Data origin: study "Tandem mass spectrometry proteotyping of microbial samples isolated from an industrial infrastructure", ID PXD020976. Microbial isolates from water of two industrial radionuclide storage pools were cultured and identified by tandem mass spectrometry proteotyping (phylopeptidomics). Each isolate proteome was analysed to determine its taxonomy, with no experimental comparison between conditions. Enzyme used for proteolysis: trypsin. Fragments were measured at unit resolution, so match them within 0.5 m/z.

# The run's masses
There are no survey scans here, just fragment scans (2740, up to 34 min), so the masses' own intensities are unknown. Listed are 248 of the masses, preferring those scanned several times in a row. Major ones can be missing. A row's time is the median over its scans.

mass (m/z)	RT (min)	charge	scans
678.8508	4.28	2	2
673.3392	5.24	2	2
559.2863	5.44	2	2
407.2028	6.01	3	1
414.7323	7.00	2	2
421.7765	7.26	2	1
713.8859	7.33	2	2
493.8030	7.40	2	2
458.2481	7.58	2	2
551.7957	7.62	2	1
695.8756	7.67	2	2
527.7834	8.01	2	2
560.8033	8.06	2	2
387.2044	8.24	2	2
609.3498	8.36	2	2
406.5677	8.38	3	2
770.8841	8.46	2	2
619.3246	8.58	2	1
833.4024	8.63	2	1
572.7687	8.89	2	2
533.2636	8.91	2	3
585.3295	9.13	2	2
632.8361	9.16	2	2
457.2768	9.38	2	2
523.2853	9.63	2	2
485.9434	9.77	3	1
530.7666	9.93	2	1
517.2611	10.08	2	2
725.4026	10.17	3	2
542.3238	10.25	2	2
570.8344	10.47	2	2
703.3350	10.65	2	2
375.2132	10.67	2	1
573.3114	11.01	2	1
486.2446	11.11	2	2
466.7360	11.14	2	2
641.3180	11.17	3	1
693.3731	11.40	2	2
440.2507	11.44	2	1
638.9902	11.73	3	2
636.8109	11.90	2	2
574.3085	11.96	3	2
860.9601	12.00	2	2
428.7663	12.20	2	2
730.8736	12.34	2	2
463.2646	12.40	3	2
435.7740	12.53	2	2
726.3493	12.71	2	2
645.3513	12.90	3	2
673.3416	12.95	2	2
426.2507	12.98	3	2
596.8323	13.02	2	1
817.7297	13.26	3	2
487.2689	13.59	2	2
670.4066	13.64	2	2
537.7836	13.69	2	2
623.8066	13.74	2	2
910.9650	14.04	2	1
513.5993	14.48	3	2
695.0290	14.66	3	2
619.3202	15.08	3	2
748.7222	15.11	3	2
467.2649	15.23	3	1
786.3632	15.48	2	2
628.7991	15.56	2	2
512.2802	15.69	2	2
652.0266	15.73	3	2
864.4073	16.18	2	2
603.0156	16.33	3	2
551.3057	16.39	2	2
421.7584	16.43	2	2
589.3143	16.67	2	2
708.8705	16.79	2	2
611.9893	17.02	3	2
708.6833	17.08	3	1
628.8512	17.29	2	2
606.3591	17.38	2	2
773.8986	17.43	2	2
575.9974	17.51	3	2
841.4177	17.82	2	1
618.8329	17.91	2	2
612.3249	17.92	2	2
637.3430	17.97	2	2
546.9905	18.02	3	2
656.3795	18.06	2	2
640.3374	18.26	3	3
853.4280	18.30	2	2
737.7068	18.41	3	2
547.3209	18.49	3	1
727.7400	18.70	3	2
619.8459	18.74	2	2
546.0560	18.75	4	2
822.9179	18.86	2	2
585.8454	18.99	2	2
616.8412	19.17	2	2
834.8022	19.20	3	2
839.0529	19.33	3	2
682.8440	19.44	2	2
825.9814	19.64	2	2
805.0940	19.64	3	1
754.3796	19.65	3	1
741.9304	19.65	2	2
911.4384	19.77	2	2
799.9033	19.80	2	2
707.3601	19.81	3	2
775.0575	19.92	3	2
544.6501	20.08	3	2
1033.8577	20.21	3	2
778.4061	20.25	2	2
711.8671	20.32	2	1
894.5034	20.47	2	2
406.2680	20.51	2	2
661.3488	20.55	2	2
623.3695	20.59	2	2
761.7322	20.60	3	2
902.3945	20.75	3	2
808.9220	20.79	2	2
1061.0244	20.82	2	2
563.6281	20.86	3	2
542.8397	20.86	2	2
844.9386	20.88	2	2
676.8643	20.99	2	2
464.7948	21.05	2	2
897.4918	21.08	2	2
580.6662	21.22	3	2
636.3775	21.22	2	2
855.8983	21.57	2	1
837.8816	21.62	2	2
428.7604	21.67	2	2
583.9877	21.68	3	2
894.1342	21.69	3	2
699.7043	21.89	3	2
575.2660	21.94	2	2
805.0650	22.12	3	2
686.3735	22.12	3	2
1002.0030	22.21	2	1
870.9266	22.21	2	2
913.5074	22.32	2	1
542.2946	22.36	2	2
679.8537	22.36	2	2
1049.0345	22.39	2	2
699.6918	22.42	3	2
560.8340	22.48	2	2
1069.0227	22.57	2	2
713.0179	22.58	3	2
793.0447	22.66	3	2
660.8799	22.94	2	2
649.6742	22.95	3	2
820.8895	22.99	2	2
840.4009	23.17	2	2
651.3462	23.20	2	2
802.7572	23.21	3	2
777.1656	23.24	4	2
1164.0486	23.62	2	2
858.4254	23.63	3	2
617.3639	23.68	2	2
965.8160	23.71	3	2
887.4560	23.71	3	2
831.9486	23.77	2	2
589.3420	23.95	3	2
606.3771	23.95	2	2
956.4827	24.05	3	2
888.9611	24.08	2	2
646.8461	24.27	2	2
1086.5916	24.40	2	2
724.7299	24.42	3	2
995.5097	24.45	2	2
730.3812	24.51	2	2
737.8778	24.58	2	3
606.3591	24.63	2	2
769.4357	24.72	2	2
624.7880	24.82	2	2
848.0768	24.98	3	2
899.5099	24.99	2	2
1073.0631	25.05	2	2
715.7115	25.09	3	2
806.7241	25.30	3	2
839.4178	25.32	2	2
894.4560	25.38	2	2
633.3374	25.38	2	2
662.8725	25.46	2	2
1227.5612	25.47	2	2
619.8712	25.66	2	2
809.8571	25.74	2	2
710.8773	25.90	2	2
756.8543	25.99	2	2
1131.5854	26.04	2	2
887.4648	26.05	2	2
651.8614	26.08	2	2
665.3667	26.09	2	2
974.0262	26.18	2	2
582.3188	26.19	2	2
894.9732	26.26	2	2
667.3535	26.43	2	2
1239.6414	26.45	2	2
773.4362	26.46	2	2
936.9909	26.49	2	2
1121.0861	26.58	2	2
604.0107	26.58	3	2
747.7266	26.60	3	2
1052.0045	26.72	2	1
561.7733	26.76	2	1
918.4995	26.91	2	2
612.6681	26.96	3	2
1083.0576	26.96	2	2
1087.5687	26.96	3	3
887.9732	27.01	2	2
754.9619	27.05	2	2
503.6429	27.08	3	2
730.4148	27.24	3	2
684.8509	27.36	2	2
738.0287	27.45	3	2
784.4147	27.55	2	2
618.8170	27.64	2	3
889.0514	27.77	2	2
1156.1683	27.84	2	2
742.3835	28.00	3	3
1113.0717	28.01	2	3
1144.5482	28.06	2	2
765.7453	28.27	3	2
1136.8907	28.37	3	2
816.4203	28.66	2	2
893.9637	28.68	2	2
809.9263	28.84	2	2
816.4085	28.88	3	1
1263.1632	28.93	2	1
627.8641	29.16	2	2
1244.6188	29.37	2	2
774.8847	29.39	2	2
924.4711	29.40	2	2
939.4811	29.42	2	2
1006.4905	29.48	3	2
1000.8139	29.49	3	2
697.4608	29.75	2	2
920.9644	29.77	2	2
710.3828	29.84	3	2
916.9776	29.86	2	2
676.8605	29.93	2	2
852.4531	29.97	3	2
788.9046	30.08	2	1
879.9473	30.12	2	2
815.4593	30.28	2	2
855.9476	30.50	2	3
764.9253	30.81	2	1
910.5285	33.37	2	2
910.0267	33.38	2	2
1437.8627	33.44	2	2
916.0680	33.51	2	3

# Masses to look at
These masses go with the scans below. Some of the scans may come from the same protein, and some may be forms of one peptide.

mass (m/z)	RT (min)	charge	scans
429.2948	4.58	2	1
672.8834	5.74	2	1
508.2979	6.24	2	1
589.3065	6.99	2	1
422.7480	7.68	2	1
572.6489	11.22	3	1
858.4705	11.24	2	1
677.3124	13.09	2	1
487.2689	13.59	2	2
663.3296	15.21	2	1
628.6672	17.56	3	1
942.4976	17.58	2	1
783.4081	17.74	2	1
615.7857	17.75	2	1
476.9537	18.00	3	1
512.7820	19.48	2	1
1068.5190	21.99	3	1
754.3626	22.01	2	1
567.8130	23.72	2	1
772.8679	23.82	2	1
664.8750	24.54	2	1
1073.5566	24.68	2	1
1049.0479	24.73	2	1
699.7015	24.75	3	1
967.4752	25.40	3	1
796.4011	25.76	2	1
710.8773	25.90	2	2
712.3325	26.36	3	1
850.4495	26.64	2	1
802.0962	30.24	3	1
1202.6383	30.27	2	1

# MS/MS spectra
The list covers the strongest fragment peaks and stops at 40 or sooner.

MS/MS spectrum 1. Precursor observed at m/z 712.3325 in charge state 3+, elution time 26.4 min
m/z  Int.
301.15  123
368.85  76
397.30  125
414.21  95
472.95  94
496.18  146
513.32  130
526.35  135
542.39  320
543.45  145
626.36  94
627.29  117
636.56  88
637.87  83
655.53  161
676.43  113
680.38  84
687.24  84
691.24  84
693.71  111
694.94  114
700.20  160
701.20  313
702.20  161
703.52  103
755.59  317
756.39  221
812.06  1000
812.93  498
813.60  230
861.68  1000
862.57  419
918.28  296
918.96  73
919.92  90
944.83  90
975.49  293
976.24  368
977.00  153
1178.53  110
Top hit: unknown

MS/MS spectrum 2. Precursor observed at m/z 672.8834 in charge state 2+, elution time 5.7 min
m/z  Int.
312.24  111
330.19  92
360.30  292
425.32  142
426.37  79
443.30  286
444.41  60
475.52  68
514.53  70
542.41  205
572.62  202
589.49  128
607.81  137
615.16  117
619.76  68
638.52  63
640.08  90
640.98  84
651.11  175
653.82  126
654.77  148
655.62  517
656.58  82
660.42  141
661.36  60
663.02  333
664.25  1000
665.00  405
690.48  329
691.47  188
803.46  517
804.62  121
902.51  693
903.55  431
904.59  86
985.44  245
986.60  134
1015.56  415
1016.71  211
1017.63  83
Top hit: SNKIVITNDKGR, near certain, 99%
Peak identities:
* 360.30 = y3+
* 475.52 = y4+
* 589.49 = y5+
* 690.48 = y6+
* 803.46 = y7+
* 902.51 = y8+
* 1015.56 = y9+
* 572.62 = y10++
* 330.19 = b3+
* 443.30 = b4+
* 542.41 = b5+
* 655.62 = b6+
* 985.44 = b9+
* 312.24 = b3-H2O+
* 425.32 = b4-H2O+
* 638.52 = b6-NH3+
* 514.53 = a5+
* 664.25 = parent-H2O++
* 444.41 = b4+ isotope
* 656.58 = b6+ isotope
* 691.47 = y6+ isotope
* 804.62 = y7+ isotope
* 903.55 = y8+ isotope
* 986.60 = b9+ isotope
* 1016.71 = y9+ isotope

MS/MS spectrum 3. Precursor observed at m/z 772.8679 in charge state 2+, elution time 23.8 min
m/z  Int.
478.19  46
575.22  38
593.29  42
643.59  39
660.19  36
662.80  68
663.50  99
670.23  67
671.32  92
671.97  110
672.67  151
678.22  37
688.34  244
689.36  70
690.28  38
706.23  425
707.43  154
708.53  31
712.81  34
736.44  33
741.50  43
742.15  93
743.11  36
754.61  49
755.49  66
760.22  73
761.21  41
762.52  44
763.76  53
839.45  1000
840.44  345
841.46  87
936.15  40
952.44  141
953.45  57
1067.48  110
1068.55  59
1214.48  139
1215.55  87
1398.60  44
Top hit: TTQFDIPADDFFK, near certain, 99%
Peak identities:
* 671.32 = y5+
* 742.15 = y6+
* 839.45 = y7+
* 952.44 = y8+
* 1067.48 = y9+
* 1214.48 = y10+
* 671.97 = y11++
* 478.19 = b4+
* 593.29 = b5+
* 706.23 = b6+
* 1398.60 = b12+
* 575.22 = b5-H2O+
* 688.34 = b6-H2O+
* 678.22 = a6+
* 763.76 = parent-H2O++
* 743.11 = y6+ isotope
* 840.44 = y7+ isotope
* 953.45 = y8+ isotope
* 1068.55 = y9+ isotope
* 1215.55 = y10+ isotope

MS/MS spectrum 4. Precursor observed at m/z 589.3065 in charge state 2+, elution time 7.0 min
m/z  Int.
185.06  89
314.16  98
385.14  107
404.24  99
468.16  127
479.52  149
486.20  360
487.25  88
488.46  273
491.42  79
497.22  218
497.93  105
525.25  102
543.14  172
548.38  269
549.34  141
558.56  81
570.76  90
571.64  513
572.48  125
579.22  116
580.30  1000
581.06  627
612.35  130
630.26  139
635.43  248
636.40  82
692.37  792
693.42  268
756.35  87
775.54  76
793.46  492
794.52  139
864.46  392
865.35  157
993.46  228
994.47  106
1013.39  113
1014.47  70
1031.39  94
Top hit: ALEATGSGSGTVK, near certain, 99%
Peak identities:
* 404.24 = y4+
* 491.42 = y5+
* 548.38 = y6+
* 635.43 = y7+
* 692.37 = y8+
* 793.46 = y9+
* 864.46 = y10+
* 993.46 = y11+
* 497.22 = y11++
* 185.06 = b2+
* 314.16 = b3+
* 385.14 = b4+
* 486.20 = b5+
* 543.14 = b6+
* 630.26 = b7+
* 1031.39 = b12+
* 775.54 = y9-H2O+
* 468.16 = b5-H2O+
* 525.25 = b6-H2O+
* 612.35 = b7-H2O+
* 756.35 = b9-H2O+
* 1013.39 = b12-H2O+
* 580.30 = parent-H2O++
* 487.25 = b5+ isotope
* 636.40 = y7+ isotope
* 693.42 = y8+ isotope
* 794.52 = y9+ isotope
* 865.35 = y10+ isotope
* 994.47 = y11+ isotope
* 1014.47 = b12-H2O+ isotope

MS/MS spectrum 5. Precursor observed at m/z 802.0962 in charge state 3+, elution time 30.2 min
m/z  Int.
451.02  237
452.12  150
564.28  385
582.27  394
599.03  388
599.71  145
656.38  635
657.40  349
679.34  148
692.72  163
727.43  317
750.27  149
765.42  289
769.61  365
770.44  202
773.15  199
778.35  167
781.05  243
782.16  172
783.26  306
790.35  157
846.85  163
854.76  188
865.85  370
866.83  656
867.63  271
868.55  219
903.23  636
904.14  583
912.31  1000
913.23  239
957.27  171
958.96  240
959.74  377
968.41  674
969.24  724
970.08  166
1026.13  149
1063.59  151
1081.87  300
Top hit: EILLLDVAPLSLGIETAGGM(ox)M(ox)TK, very likely, 90%
Peak identities:
* 656.38 = y6+
* 727.43 = y7+
* 564.28 = y11++
* 769.61 = y15++
* 854.76 = y17++
* 912.31 = y18++
* 968.41 = y19++
* 1081.87 = y21++
* 657.40 = y6+ isotope

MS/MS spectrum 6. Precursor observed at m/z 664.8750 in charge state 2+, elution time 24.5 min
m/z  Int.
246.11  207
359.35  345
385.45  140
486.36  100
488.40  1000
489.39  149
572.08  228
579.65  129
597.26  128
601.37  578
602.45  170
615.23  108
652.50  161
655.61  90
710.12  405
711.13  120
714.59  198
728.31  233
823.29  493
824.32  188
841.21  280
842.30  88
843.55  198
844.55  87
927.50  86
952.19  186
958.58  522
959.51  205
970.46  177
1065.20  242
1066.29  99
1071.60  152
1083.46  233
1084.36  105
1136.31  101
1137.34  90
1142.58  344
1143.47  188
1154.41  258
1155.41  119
Top hit: SVALDEIIEIAR, near certain, 99%
Peak identities:
* 246.11 = y2+
* 359.35 = y3+
* 488.40 = y4+
* 601.37 = y5+
* 714.59 = y6+
* 843.55 = y7+
* 958.58 = y8+
* 1071.60 = y9+
* 1142.58 = y10+
* 572.08 = y10++
* 486.36 = b5+
* 615.23 = b6+
* 728.31 = b7+
* 970.46 = b9+
* 1083.46 = b10+
* 1154.41 = b11+
* 597.26 = b6-H2O+
* 823.29 = b8-H2O+
* 489.39 = y4+ isotope
* 602.45 = y5+ isotope
* 824.32 = b8-H2O+ isotope
* 844.55 = y7+ isotope
* 959.51 = y8+ isotope
* 1084.36 = b10+ isotope
* 1143.47 = y10+ isotope
* 1155.41 = b11+ isotope

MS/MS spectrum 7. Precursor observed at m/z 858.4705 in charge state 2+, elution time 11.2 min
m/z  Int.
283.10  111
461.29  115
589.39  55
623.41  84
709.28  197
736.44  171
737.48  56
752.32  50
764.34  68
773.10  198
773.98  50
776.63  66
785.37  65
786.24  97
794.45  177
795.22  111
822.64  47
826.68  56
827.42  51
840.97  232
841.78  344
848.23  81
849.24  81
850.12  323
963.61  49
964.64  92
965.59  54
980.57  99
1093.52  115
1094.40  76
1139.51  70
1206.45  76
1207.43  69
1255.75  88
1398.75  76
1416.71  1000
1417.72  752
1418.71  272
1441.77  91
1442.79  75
Top hit: NGKPIIEVEFKGEQK, near certain, 99%
Peak identities:
* 461.29 = y4+
* 589.39 = y5+
* 736.44 = y6+
* 964.64 = y8+
* 1093.52 = y9+
* 1416.71 = y12+
* 709.28 = y12++
* 773.10 = y13++
* 623.41 = b6+
* 752.32 = b7+
* 980.57 = b9+
* 1255.75 = b11+
* 1441.77 = b13+
* 785.37 = b14++
* 1398.75 = y12-H2O+
* 283.10 = b3-NH3+
* 963.61 = b9-NH3+
* 849.24 = parent-H2O++
* 737.48 = y6+ isotope
* 965.59 = y8+ isotope
* 1094.40 = y9+ isotope
* 1417.72 = y12+ isotope
* 1442.79 = b13+ isotope

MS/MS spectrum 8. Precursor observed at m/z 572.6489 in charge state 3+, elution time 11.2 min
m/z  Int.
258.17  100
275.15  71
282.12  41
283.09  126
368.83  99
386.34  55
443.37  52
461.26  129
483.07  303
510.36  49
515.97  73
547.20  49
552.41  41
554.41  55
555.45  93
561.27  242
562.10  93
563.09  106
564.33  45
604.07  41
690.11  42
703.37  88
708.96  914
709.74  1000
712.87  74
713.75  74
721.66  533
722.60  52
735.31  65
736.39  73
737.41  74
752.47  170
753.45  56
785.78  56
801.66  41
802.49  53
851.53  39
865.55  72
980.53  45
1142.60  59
The same neutral mass as scan 7, in a different charge state and at about the same time. The peaks in common include that scan's b7+, b9+, y4+, y6+ and y12++.
Top hit: NGKPIIEVEFKGEQK, near certain, 99%
Peak identities:
* 275.15 = y2+
* 461.26 = y4+
* 736.39 = y6+
* 368.83 = y6++
* 865.55 = y7+
* 483.07 = y8++
* 604.07 = y10++
* 708.96 = y12++
* 801.66 = y14++
* 510.36 = b5+
* 752.47 = b7+
* 851.53 = b8+
* 980.53 = b9+
* 721.66 = b13++
* 258.17 = y2-NH3+
* 282.12 = b3-H2O+
* 283.09 = b3-NH3+
* 555.45 = b10-H2O++
* 753.45 = b7+ isotope

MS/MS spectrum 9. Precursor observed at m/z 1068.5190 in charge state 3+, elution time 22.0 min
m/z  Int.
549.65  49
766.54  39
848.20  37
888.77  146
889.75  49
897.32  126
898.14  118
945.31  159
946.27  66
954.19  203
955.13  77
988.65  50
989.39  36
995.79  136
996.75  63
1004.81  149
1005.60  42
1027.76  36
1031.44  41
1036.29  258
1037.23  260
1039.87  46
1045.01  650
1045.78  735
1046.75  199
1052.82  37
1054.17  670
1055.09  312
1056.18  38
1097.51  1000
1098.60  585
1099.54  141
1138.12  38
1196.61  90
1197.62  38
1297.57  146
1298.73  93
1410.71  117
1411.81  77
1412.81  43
Top hit: M(ox)RETAEAYLGGTVNNAVITVPAYFNDSQR, very likely, 90%
Peak identities:
* 766.54 = y6+
* 1097.51 = y9+
* 1196.61 = y10+
* 1297.57 = y11+
* 1410.71 = y12+
* 897.32 = b17++
* 954.19 = b18++
* 1054.17 = b20++
* 1138.12 = b22++
* 1045.01 = b20-H2O++
* 1004.81 = b19++ or y18++
* 1098.60 = y9+ isotope
* 1197.62 = y10+ isotope
* 1298.73 = y11+ isotope
* 1411.81 = y12+ isotope

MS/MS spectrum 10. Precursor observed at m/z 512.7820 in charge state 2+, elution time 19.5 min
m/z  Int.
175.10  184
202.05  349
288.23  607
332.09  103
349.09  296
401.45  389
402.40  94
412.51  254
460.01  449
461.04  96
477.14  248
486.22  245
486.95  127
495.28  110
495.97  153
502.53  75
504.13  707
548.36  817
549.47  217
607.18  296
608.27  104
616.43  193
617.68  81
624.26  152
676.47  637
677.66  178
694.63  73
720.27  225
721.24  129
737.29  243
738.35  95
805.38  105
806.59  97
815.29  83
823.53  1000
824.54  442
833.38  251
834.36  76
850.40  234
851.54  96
Top hit: SNFQFILR, near certain, 99%
Peak identities:
* 175.10 = y1+
* 288.23 = y2+
* 401.45 = y3+
* 548.36 = y4+
* 676.47 = y5+
* 823.53 = y6+
* 412.51 = y6++
* 202.05 = b2+
* 349.09 = b3+
* 477.14 = b4+
* 624.26 = b5+
* 737.29 = b6+
* 850.40 = b7+
* 332.09 = b3-NH3+
* 607.18 = b5-NH3+
* 720.27 = b6-NH3+
* 833.38 = b7-NH3+
* 504.13 = parent-H2O++
* 402.40 = y3+ isotope
* 549.47 = y4+ isotope
* 608.27 = b5-NH3+ isotope
* 677.66 = y5+ isotope
* 721.24 = b6-NH3+ isotope
* 738.35 = b6+ isotope
* 824.54 = y6+ isotope
* 834.36 = b7-NH3+ isotope
* 851.54 = b7+ isotope

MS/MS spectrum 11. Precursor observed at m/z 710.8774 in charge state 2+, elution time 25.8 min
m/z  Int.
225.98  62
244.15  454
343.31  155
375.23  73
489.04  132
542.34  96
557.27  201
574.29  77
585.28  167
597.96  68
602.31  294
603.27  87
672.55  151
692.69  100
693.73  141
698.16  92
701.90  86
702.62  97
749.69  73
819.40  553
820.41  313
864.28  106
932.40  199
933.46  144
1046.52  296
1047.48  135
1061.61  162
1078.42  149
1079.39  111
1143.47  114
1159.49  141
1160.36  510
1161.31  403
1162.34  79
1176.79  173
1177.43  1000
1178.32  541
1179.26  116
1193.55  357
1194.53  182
Top hit: INFNLFDDVVPK, near certain, 99%
Peak identities:
* 244.15 = y2+
* 343.31 = y3+
* 557.27 = y5+
* 819.40 = y7+
* 932.40 = y8+
* 1046.52 = y9+
* 1193.55 = y10+
* 375.23 = b3+
* 602.31 = b5+
* 864.28 = b7+
* 1078.42 = b9+
* 1177.43 = b10+
* 225.98 = y2-H2O+
* 585.28 = b5-NH3+
* 1159.49 = b10-H2O+
* 574.29 = a5+
* 701.90 = parent-H2O++
* 603.27 = b5+ isotope
* 820.41 = y7+ isotope
* 933.46 = y8+ isotope
* 1047.48 = y9+ isotope
* 1079.39 = b9+ isotope
* 1178.32 = b10+ isotope
* 1194.53 = y10+ isotope

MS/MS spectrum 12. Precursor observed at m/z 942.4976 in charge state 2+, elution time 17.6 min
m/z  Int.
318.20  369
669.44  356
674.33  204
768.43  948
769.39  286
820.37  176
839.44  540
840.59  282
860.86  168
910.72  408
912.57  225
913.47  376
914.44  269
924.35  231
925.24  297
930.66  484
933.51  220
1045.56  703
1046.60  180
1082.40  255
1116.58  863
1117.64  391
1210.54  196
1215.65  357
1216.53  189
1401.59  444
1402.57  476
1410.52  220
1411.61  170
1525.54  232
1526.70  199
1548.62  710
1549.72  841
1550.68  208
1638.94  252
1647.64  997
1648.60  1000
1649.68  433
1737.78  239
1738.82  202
Top hit: HVVFGEVADQQSLDIVK, near certain, 99%
Peak identities:
* 674.33 = y6+
* 930.66 = y8+
* 1045.56 = y9+
* 1116.58 = y10+
* 1215.65 = y11+
* 1401.59 = y13+
* 1548.62 = y14+
* 1647.64 = y15+
* 669.44 = b6+
* 768.43 = b7+
* 839.44 = b8+
* 1082.40 = b10+
* 1210.54 = b11+
* 1410.52 = b13+
* 1525.54 = b14+
* 1638.94 = b15+
* 1737.78 = b16+
* 912.57 = y8-H2O+
* 318.20 = b3-H2O+
* 933.51 = parent-H2O++
* 769.39 = b7+ isotope
* 840.59 = b8+ isotope
* 1046.60 = y9+ isotope
* 1117.64 = y10+ isotope
* 1216.53 = y11+ isotope
* 1402.57 = y13+ isotope
* 1411.61 = b13+ isotope
* 1526.70 = b14+ isotope
* 1549.72 = y14+ isotope
* 1648.60 = y15+ isotope
* 1738.82 = b16+ isotope

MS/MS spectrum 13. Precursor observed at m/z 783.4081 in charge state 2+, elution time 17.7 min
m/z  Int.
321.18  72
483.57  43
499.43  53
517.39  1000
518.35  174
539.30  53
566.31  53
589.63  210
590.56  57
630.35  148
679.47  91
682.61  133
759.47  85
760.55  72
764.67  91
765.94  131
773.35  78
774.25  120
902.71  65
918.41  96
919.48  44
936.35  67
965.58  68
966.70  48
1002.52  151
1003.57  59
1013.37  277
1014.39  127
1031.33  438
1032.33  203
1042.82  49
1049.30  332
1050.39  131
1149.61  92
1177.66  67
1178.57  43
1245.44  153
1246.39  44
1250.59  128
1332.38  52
Top hit: TTITFDQELPVSSK, near certain, 99%
Peak identities:
* 321.18 = y3+
* 517.39 = y5+
* 630.35 = y6+
* 759.47 = y7+
* 1002.52 = y9+
* 1149.61 = y10+
* 1250.59 = y11+
* 682.61 = y12++
* 679.47 = b6+
* 936.35 = b8+
* 499.43 = y5-H2O+
* 566.31 = y10-H2O++
* 918.41 = b8-H2O+
* 774.25 = parent-H2O++
* 518.35 = y5+ isotope
* 1003.57 = y9+ isotope

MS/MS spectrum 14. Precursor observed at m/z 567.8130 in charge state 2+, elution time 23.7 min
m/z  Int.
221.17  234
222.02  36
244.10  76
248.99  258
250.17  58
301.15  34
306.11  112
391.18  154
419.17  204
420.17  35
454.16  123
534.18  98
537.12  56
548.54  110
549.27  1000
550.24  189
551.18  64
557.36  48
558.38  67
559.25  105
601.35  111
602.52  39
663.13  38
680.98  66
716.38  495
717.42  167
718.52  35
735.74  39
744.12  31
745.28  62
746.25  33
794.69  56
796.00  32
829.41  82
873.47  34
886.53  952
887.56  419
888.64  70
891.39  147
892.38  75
Top hit: TFGIDFPLPK, near certain, 99%
Peak identities:
* 244.10 = y2+
* 454.16 = y4+
* 601.35 = y5+
* 301.15 = y5++
* 716.38 = y6+
* 829.41 = y7+
* 886.53 = y8+
* 248.99 = b2+
* 306.11 = b3+
* 419.17 = b4+
* 534.18 = b5+
* 891.39 = b8+
* 873.47 = b8-H2O+
* 221.17 = a2+
* 391.18 = a4+
* 420.17 = b4+ isotope
* 602.52 = y5+ isotope
* 717.42 = y6+ isotope
* 887.56 = y8+ isotope
* 892.38 = b8+ isotope

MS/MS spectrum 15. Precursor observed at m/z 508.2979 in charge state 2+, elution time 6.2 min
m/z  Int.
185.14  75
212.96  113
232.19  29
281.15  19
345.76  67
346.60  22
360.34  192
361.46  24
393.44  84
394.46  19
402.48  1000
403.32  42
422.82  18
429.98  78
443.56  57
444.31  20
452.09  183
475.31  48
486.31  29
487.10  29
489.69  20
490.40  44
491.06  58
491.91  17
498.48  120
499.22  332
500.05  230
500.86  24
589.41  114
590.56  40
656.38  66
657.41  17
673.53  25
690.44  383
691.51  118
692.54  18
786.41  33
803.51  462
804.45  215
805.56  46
Against scan 2, this peptide measures about 329.17 Da lighter. Recurring here: scan 2's y3+, y4+, y5+, y6+ and y7+. Shifted by that mass: scan 2's b9+ to 656.38 (b6+ here).
Top hit: IVITNDKGR, near certain, 99%
Peak identities:
* 232.19 = y2+
* 360.34 = y3+
* 475.31 = y4+
* 589.41 = y5+
* 690.44 = y6+
* 345.76 = y6++
* 803.51 = y7+
* 402.48 = y7++
* 452.09 = y8++
* 656.38 = b6+
* 786.41 = y7-NH3+
* 185.14 = a2+
* 499.22 = parent-H2O++
* 361.46 = y3+ isotope
* 590.56 = y5+ isotope
* 657.41 = b6+ isotope
* 691.51 = y6+ isotope
* 804.45 = y7+ isotope

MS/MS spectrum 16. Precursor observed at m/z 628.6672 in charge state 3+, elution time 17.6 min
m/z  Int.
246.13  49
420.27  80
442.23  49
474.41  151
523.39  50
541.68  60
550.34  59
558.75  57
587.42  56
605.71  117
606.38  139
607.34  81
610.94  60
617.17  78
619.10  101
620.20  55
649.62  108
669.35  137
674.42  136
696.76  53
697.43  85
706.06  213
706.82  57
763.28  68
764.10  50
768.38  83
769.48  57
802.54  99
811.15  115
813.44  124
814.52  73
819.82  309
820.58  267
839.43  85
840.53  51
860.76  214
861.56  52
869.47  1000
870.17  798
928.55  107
The same neutral mass as scan 12, in a different charge state and at about the same time. Recurring here: that scan's b6+, b7+, b8+ and y6+.
Top hit: HVVFGEVADQQSLDIVK, near certain, 99%
Peak identities:
* 246.13 = y2+
* 474.41 = y4+
* 587.42 = y5+
* 674.42 = y6+
* 802.54 = y7+
* 523.39 = y9++
* 558.75 = y10++
* 669.35 = b6+
* 768.38 = b7+
* 839.43 = b8+
* 420.27 = b8++
* 541.68 = b10++
* 605.71 = b11++
* 649.62 = b12++
* 706.06 = b13++
* 763.28 = b14++
* 819.82 = b15++
* 869.47 = b16++
* 811.15 = b15-H2O++
* 840.53 = b8+ isotope

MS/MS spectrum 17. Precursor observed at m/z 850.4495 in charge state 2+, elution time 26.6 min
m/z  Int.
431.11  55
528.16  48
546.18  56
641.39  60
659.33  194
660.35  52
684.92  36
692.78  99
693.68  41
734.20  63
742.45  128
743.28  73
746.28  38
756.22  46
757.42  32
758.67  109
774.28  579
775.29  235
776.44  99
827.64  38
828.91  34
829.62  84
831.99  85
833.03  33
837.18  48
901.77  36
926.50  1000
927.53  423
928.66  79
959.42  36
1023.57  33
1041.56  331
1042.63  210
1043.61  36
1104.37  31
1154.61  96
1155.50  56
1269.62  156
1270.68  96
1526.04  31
Top hit: ALFVDLDPSPIDELR, near certain, 99%
Peak identities:
* 742.45 = y6+
* 829.62 = y7+
* 926.50 = y8+
* 1041.56 = y9+
* 1154.61 = y10+
* 1269.62 = y11+
* 684.92 = y12++
* 758.67 = y13++
* 546.18 = b5+
* 659.33 = b6+
* 774.28 = b7+
* 1023.57 = y9-H2O+
* 528.16 = b5-H2O+
* 641.39 = b6-H2O+
* 660.35 = b6+ isotope
* 743.28 = y6+ isotope
* 775.29 = b7+ isotope
* 927.53 = y8+ isotope
* 1042.63 = y9+ isotope
* 1155.50 = y10+ isotope
* 1270.68 = y11+ isotope

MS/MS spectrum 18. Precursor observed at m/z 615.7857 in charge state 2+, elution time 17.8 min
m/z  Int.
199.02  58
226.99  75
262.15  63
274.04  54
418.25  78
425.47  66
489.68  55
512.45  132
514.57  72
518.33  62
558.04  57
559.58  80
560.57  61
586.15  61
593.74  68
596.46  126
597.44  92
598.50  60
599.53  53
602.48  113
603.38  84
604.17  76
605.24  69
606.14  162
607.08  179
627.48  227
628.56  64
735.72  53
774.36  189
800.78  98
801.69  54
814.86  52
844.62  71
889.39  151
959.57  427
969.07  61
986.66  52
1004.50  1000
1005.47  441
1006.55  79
Top hit: LLDDFDSYSR, near certain, 99%
Peak identities:
* 262.15 = y2+
* 425.47 = y3+
* 512.45 = y4+
* 627.48 = y5+
* 774.36 = y6+
* 889.39 = y7+
* 1004.50 = y8+
* 559.58 = y9++
* 607.08 = parent-H2O++
* 628.56 = y5+ isotope
* 1005.47 = y8+ isotope

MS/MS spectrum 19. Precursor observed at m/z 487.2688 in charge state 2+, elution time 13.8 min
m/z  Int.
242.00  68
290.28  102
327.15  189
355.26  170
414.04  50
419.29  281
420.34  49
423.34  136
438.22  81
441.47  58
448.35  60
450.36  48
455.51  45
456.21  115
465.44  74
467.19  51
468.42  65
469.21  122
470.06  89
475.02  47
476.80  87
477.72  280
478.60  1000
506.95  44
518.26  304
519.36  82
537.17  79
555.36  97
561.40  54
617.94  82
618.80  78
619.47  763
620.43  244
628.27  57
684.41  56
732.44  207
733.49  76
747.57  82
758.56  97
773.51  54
Top hit: AGLLTVEDR, near certain, 99%
Peak identities:
* 290.28 = y2+
* 419.29 = y3+
* 518.26 = y4+
* 619.47 = y5+
* 732.44 = y6+
* 423.34 = y7++
* 355.26 = b4+
* 456.21 = b5+
* 555.36 = b6+
* 684.41 = b7+
* 438.22 = b5-H2O+
* 478.60 = parent-H2O++
* 420.34 = y3+ isotope
* 519.36 = y4+ isotope
* 620.43 = y5+ isotope
* 733.49 = y6+ isotope

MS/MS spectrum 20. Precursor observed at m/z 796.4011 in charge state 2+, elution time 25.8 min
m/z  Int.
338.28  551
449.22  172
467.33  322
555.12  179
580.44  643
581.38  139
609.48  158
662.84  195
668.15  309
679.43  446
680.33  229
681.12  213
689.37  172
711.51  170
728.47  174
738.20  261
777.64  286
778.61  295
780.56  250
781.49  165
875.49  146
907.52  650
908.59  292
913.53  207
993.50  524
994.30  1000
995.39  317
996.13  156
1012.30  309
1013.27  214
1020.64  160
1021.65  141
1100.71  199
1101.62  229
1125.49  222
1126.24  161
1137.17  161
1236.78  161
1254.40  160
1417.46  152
Top hit: VDANGDILDVLEYR, near certain, 99%
Peak identities:
* 338.28 = y2+
* 467.33 = y3+
* 580.44 = y4+
* 679.43 = y5+
* 907.52 = y7+
* 1020.64 = y8+
* 689.37 = y12++
* 913.53 = b9+
* 449.22 = y3-H2O+
* 581.38 = y4+ isotope
* 680.33 = y5+ isotope
* 908.59 = y7+ isotope

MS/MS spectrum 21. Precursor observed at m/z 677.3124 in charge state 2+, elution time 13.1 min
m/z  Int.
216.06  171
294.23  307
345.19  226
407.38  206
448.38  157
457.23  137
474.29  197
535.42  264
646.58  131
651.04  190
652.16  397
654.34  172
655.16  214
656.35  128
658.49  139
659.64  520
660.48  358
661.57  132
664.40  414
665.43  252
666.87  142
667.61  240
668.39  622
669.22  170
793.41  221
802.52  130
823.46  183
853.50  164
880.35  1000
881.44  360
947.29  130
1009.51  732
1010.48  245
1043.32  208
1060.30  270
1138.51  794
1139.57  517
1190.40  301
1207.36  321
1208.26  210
Top hit: TNEESEEQLFK, near certain, 99%
Peak identities:
* 294.23 = y2+
* 407.38 = y3+
* 535.42 = y4+
* 664.40 = y5+
* 793.41 = y6+
* 880.35 = y7+
* 1009.51 = y8+
* 1138.51 = y9+
* 216.06 = b2+
* 345.19 = b3+
* 474.29 = b4+
* 947.29 = b8+
* 1060.30 = b9+
* 1207.36 = b10+
* 457.23 = b4-NH3+
* 1043.32 = b9-NH3+
* 668.39 = parent-H2O++
* 881.44 = y7+ isotope
* 1010.48 = y8+ isotope
* 1139.57 = y9+ isotope
* 1208.26 = b10+ isotope

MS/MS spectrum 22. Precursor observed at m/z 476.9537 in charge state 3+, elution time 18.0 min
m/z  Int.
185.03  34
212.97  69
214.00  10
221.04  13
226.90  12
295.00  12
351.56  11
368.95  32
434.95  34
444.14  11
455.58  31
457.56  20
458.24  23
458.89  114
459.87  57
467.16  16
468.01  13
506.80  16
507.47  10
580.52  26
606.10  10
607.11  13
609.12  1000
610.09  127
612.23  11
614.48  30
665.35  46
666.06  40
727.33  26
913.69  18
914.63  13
Top hit: VLGFVPDAEIIKK, near certain, 99%
Peak identities:
* 580.52 = y10++
* 609.12 = y11++
* 665.35 = y12++
* 212.97 = b2+
* 185.03 = a2+

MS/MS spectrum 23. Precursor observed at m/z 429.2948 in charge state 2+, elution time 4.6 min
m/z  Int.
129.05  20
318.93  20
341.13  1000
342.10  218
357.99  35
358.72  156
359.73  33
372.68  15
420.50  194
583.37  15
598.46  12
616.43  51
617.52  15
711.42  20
Top hit: KIVELKK, near certain, 98%
Peak identities:
* 616.43 = y5+
* 341.13 = b3+
* 583.37 = b5+
* 420.50 = parent-H2O++
* 617.52 = y5+ isotope

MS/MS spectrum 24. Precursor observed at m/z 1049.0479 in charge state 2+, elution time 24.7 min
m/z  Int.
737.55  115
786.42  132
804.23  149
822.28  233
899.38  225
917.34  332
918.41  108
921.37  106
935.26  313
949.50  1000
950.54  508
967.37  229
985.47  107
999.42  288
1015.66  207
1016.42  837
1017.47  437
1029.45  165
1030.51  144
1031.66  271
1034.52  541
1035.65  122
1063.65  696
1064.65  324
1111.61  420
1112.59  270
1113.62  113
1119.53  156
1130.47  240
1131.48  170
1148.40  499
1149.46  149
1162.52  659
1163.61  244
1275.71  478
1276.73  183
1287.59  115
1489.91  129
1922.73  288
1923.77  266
Top hit: TTELYTLIVNPDNTYAIR, very likely, 90%
Peak identities:
* 737.55 = y6+
* 949.50 = y8+
* 1063.65 = y9+
* 1162.52 = y10+
* 1275.71 = y11+
* 1489.91 = y13+
* 822.28 = b7+
* 935.26 = b8+
* 1034.52 = b9+
* 1148.40 = b10+
* 1922.73 = b17+
* 804.23 = b7-H2O+
* 917.34 = b8-H2O+
* 1016.42 = b9-H2O+
* 1130.47 = b10-H2O+
* 918.41 = b8-H2O+ isotope
* 950.54 = y8+ isotope
* 1017.47 = b9-H2O+ isotope
* 1035.65 = b9+ isotope
* 1064.65 = y9+ isotope
* 1131.48 = b10-H2O+ isotope
* 1149.46 = b10+ isotope
* 1163.61 = y10+ isotope
* 1276.73 = y11+ isotope
* 1923.77 = b17+ isotope

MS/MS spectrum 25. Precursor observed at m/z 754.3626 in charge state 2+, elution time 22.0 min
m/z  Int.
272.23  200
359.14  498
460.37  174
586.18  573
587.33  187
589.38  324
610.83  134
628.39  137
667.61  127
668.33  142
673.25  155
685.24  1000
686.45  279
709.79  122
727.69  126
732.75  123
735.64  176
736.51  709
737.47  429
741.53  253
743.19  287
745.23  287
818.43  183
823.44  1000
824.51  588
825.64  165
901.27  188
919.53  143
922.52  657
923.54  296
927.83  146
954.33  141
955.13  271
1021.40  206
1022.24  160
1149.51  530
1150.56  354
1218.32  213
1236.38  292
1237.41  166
Top hit: DGWQVVSFETSPR, near certain, 99%
Peak identities:
* 272.23 = y2+
* 460.37 = y4+
* 589.38 = y5+
* 736.51 = y6+
* 823.44 = y7+
* 922.52 = y8+
* 1021.40 = y9+
* 586.18 = b5+
* 685.24 = b6+
* 919.53 = b8+
* 1236.38 = b11+
* 901.27 = b8-H2O+
* 359.14 = b3+ or y3+
* 668.33 = b6-NH3+ or y11++
* 1149.51 = y10+ or b10+
* 745.23 = parent-H2O++
* 587.33 = b5+ isotope
* 737.47 = y6+ isotope
* 824.51 = y7+ isotope
* 923.54 = y8+ isotope
* 1022.24 = y9+ isotope
* 1237.41 = b11+ isotope

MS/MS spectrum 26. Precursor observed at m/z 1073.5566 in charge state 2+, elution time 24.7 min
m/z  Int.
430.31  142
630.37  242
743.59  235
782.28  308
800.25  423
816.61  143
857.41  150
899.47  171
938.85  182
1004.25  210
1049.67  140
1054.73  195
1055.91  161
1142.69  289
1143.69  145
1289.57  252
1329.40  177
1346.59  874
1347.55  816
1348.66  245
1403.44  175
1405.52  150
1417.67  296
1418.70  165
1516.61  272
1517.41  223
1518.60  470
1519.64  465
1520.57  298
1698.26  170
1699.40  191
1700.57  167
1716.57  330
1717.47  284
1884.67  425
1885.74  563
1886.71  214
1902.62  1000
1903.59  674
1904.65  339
Top hit: VDQDAVSAGFQDGILSISVPK, very likely, 85%
Peak identities:
* 430.31 = y4+
* 630.37 = y6+
* 743.59 = y7+
* 1518.60 = y15+
* 1403.44 = b14+
* 1516.61 = b15+
* 1716.57 = b17+
* 1902.62 = b19+
* 800.25 = y16-H2O++
* 1884.67 = b19-H2O+
* 1885.74 = b19-NH3+
* 1517.41 = b15+ isotope
* 1519.64 = y15+ isotope
* 1717.47 = b17+ isotope
* 1886.71 = b19-NH3+ isotope
* 1903.59 = b19+ isotope

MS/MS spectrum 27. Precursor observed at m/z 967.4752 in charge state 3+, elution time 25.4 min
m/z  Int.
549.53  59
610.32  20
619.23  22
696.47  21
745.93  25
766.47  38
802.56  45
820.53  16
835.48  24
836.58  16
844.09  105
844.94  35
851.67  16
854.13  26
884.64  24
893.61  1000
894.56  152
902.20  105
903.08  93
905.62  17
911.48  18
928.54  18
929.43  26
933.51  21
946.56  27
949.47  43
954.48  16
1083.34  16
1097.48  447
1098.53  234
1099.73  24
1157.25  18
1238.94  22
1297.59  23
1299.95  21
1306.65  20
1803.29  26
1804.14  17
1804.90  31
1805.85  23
Compared with scan 9, this peptide measures about 303.13 Da lighter. Shared peaks include scan 9's y6+, y9+ and y11+. Moved by the same mass, divided by the ion's charge: that scan's b17++ to 745.93 (b15++ here), b18++ to 802.56 (b16++ here), b20++ to 902.20 (b18++ here).
Top hit: ETAEAYLGGTVNNAVITVPAYFNDSQR, very likely, 90%
Peak identities:
* 619.23 = y5+
* 766.47 = y6+
* 929.43 = y7+
* 1097.48 = y9+
* 549.53 = y9++
* 1297.59 = y11+
* 835.48 = b8+
* 696.47 = b14++
* 745.93 = b15++
* 802.56 = b16++
* 902.20 = b18++
* 844.09 = b17-H2O++
* 893.61 = b18-H2O++
* 836.58 = b8+ isotope
* 1098.53 = y9+ isotope

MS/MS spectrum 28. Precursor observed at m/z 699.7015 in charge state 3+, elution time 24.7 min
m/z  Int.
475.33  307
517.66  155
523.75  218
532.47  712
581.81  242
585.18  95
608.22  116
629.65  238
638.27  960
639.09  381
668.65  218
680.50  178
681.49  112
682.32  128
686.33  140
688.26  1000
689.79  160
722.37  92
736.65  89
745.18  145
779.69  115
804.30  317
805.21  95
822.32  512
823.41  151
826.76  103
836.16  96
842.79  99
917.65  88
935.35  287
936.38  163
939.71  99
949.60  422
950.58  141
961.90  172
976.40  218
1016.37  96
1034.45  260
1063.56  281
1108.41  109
Same neutral mass as scan 24, in a different charge state and at about the same time. Shared peaks include that scan's b7+, b8+, b9+, y8+ and y9+.
Top hit: TTELYTLIVNPDNTYAIR, very likely, 90%
Peak identities:
* 949.60 = y8+
* 475.33 = y8++
* 1063.56 = y9+
* 532.47 = y9++
* 581.81 = y10++
* 638.27 = y11++
* 745.18 = y13++
* 826.76 = y14++
* 608.22 = b5+
* 822.32 = b7+
* 935.35 = b8+
* 1034.45 = b9+
* 517.66 = b9++
* 961.90 = b17++
* 804.30 = b7-H2O+
* 805.21 = b7-H2O+ isotope
* 823.41 = b7+ isotope
* 936.38 = b8+ isotope
* 950.58 = y8+ isotope

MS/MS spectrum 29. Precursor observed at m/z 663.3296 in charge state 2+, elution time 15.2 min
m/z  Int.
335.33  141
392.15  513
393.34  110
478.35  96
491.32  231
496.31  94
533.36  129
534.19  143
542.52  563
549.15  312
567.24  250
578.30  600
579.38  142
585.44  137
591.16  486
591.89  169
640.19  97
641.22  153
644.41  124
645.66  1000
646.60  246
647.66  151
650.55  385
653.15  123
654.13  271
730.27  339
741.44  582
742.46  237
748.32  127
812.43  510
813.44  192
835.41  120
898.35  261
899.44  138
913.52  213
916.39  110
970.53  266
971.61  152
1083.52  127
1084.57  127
Top hit: EILGTAYSVGC(cam)R, near certain, 99%
Peak identities:
* 335.33 = y2+
* 392.15 = y3+
* 491.32 = y4+
* 578.30 = y5+
* 741.44 = y6+
* 812.43 = y7+
* 913.52 = y8+
* 970.53 = y9+
* 1083.52 = y10+
* 542.52 = y10++
* 585.44 = b6+
* 748.32 = b7+
* 835.41 = b8+
* 496.31 = b5-H2O+
* 393.34 = y3+ isotope
* 579.38 = y5+ isotope
* 742.46 = y6+ isotope
* 813.44 = y7+ isotope
* 971.61 = y9+ isotope

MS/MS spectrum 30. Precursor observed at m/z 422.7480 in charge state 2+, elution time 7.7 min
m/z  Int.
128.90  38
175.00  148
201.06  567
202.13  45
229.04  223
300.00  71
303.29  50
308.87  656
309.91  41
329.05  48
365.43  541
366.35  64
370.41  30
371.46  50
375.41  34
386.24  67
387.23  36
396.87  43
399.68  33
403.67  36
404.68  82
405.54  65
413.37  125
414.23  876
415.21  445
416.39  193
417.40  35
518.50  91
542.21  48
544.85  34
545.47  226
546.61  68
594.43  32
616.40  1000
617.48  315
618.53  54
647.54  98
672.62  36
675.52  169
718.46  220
Top hit: VEAELKR, likely, 80%; alternatively DLAEKLR, long shot, 15%
Different peptides fit this precursor.
Peak identities for the leading candidate:
* 175.00 = y1+
* 303.29 = y2+
* 545.47 = y4+
* 616.40 = y5+
* 308.87 = y5++
* 229.04 = b2+
* 542.21 = b5+
* 201.06 = a2+
* 414.23 = parent-H2O++
* 546.61 = y4+ isotope
* 617.48 = y5+ isotope

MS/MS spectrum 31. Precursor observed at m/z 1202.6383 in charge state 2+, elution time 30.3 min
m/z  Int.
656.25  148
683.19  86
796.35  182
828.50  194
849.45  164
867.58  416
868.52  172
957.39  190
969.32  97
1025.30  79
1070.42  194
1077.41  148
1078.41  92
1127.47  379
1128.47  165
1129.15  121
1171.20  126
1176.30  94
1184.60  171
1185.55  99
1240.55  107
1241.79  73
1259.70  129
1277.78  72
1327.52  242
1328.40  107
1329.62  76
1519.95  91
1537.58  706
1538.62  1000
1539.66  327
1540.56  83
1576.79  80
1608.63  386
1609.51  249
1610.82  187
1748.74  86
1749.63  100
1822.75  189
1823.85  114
Top hit: EILLLDVAPLSLGIETAGGM(ox)M(ox)TK, near certain, 99%
Peak identities:
* 656.25 = y6+
* 828.50 = y8+
* 957.39 = y9+
* 1070.42 = y10+
* 1127.47 = y11+
* 1240.55 = y12+
* 1327.52 = y13+
* 1537.58 = y15+
* 1608.63 = y16+
* 1822.75 = y18+
* 1025.30 = y20++
* 796.35 = b7+
* 867.58 = b8+
* 1077.41 = b10+
* 1277.78 = b12+
* 1576.79 = b15+
* 1748.74 = b17+
* 1129.15 = y22-H2O++
* 849.45 = b8-H2O+
* 1259.70 = b12-H2O+
* 868.52 = b8+ isotope
* 1078.41 = b10+ isotope
* 1128.47 = y11+ isotope
* 1328.40 = y13+ isotope
* 1609.51 = y16+ isotope
* 1749.63 = b17+ isotope
* 1823.85 = y18+ isotope

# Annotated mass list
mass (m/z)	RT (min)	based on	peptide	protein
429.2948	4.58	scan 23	KIVELKK	T-complex protein 1 subunit zeta (A0A162KP48)
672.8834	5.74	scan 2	SNKIVITNDKGR	Heat shock protein 70 (A0A168GMA8)
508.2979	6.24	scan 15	IVITNDKGR	Heat shock protein 70 (A0A168GMA8)
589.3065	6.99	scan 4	ALEATGSGSGTVK	Peptidyl-prolyl cis-trans isomerase (A0A168K6K4)
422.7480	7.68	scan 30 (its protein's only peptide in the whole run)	VEAELKR (uncertain)	DNA replication licensing factor MCM5 (A0A162JZ08), if the peptide is right (rests on one peptide)
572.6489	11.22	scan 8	NGKPIIEVEFKGEQK	Heat shock protein 70 (A0A168GMA8)
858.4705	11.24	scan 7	NGKPIIEVEFKGEQK	Heat shock protein 70 (A0A168GMA8)
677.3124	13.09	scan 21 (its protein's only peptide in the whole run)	TNEESEEQLFK	Ran/spi1 binding protein (A0A162K742) (rests on one peptide)
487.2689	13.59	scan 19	AGLLTVEDR	Aminopeptidase (A0A162K8G5)
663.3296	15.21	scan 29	EILGTAYSVGC(cam)R	60S ribosomal protein L12 (A0A168H8Y8)
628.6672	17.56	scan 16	HVVFGEVADQQSLDIVK	Peptidyl-prolyl cis-trans isomerase (A0A168K6K4)
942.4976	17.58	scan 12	HVVFGEVADQQSLDIVK	Peptidyl-prolyl cis-trans isomerase (A0A168K6K4)
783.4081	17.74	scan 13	TTITFDQELPVSSK	Aminopeptidase (A0A168HZC9)
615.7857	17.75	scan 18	LLDDFDSYSR	30 kDa heat shock protein (A0A168JN00)
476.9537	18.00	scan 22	VLGFVPDAEIIKK	Aminopeptidase (A0A168HZC9)
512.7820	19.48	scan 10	SNFQFILR	40S ribosomal protein S18 (A0A168CW70)
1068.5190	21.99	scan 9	M(ox)RETAEAYLGGTVNNAVITVPAYFNDSQR	Heat shock protein 70 (A0A168GMA8)
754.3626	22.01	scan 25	DGWQVVSFETSPR	Aminopeptidase (A0A168HZC9)
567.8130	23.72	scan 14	TFGIDFPLPK	Aminopeptidase (A0A162K8G5)
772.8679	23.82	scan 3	TTQFDIPADDFFK	Aminopeptidase (A0A162K8G5)
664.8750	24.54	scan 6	SVALDEIIEIAR	60S ribosomal protein L12 (A0A168H8Y8)
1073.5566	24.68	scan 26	VDQDAVSAGFQDGILSISVPK	30 kDa heat shock protein (A0A168JN00)
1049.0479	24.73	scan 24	TTELYTLIVNPDNTYAIR	Calreticulin (A0A168KY48)
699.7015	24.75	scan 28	TTELYTLIVNPDNTYAIR	Calreticulin (A0A168KY48)
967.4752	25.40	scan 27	ETAEAYLGGTVNNAVITVPAYFNDSQR	Heat shock protein 70 (A0A168GMA8)
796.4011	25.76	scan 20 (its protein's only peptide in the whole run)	VDANGDILDVLEYR	sphingolipid C(9)-methyltransferase (A0A168JPK0) (rests on one peptide)
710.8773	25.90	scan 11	INFNLFDDVVPK	Peptidyl-prolyl cis-trans isomerase (A0A168K6K4)
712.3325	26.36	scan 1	no label	-
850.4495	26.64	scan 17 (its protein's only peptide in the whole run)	ALFVDLDPSPIDELR	Tubulin alpha chain (A0A162KPK0) (rests on one peptide)
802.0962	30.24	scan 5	EILLLDVAPLSLGIETAGGM(ox)M(ox)TK	Heat shock protein 70 (A0A168GMA8)
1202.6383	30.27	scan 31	EILLLDVAPLSLGIETAGGM(ox)M(ox)TK	Heat shock protein 70 (A0A168GMA8)

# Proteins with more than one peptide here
- Scans 2, 5, 7, 8, 9, 15, 27 and 31: 6 peptides of Heat shock protein 70 (LEL_06357, A0A168GMA8, Akanthomyces lecanii). These scans cover residues 100-114, 129-157, 393-415 and 501-512 of its 659 residues.
- Scans 3, 14 and 19: 3 peptides of Aminopeptidase (LEL_05276, A0A162K8G5, Akanthomyces lecanii). These scans cover residues 327-336, 591-603 and 630-638 of its 942 residues.
- Scans 4, 11, 12 and 16: 3 peptides of Peptidyl-prolyl cis-trans isomerase (LEL_00832, A0A168K6K4, Akanthomyces lecanii). These scans cover residues 33-44 and 139-168 of its 181 residues.
- Scans 6 and 29: 2 peptides of 60S ribosomal protein L12 (LEL_04280, A0A168H8Y8, Akanthomyces lecanii). These scans cover residues 103-114 and 131-142 of its 165 residues.
- Scans 13, 22 and 25: 3 peptides of Aminopeptidase (LEL_05337, A0A168HZC9, Akanthomyces lecanii). These scans cover residues 86-99, 195-207 and 748-760 of its 883 residues.
- Scans 18 and 26: 2 peptides of 30 kDa heat shock protein (LEL_00192, A0A168JN00, Akanthomyces lecanii). These scans cover residues 22-31 and 216-236 of its 248 residues.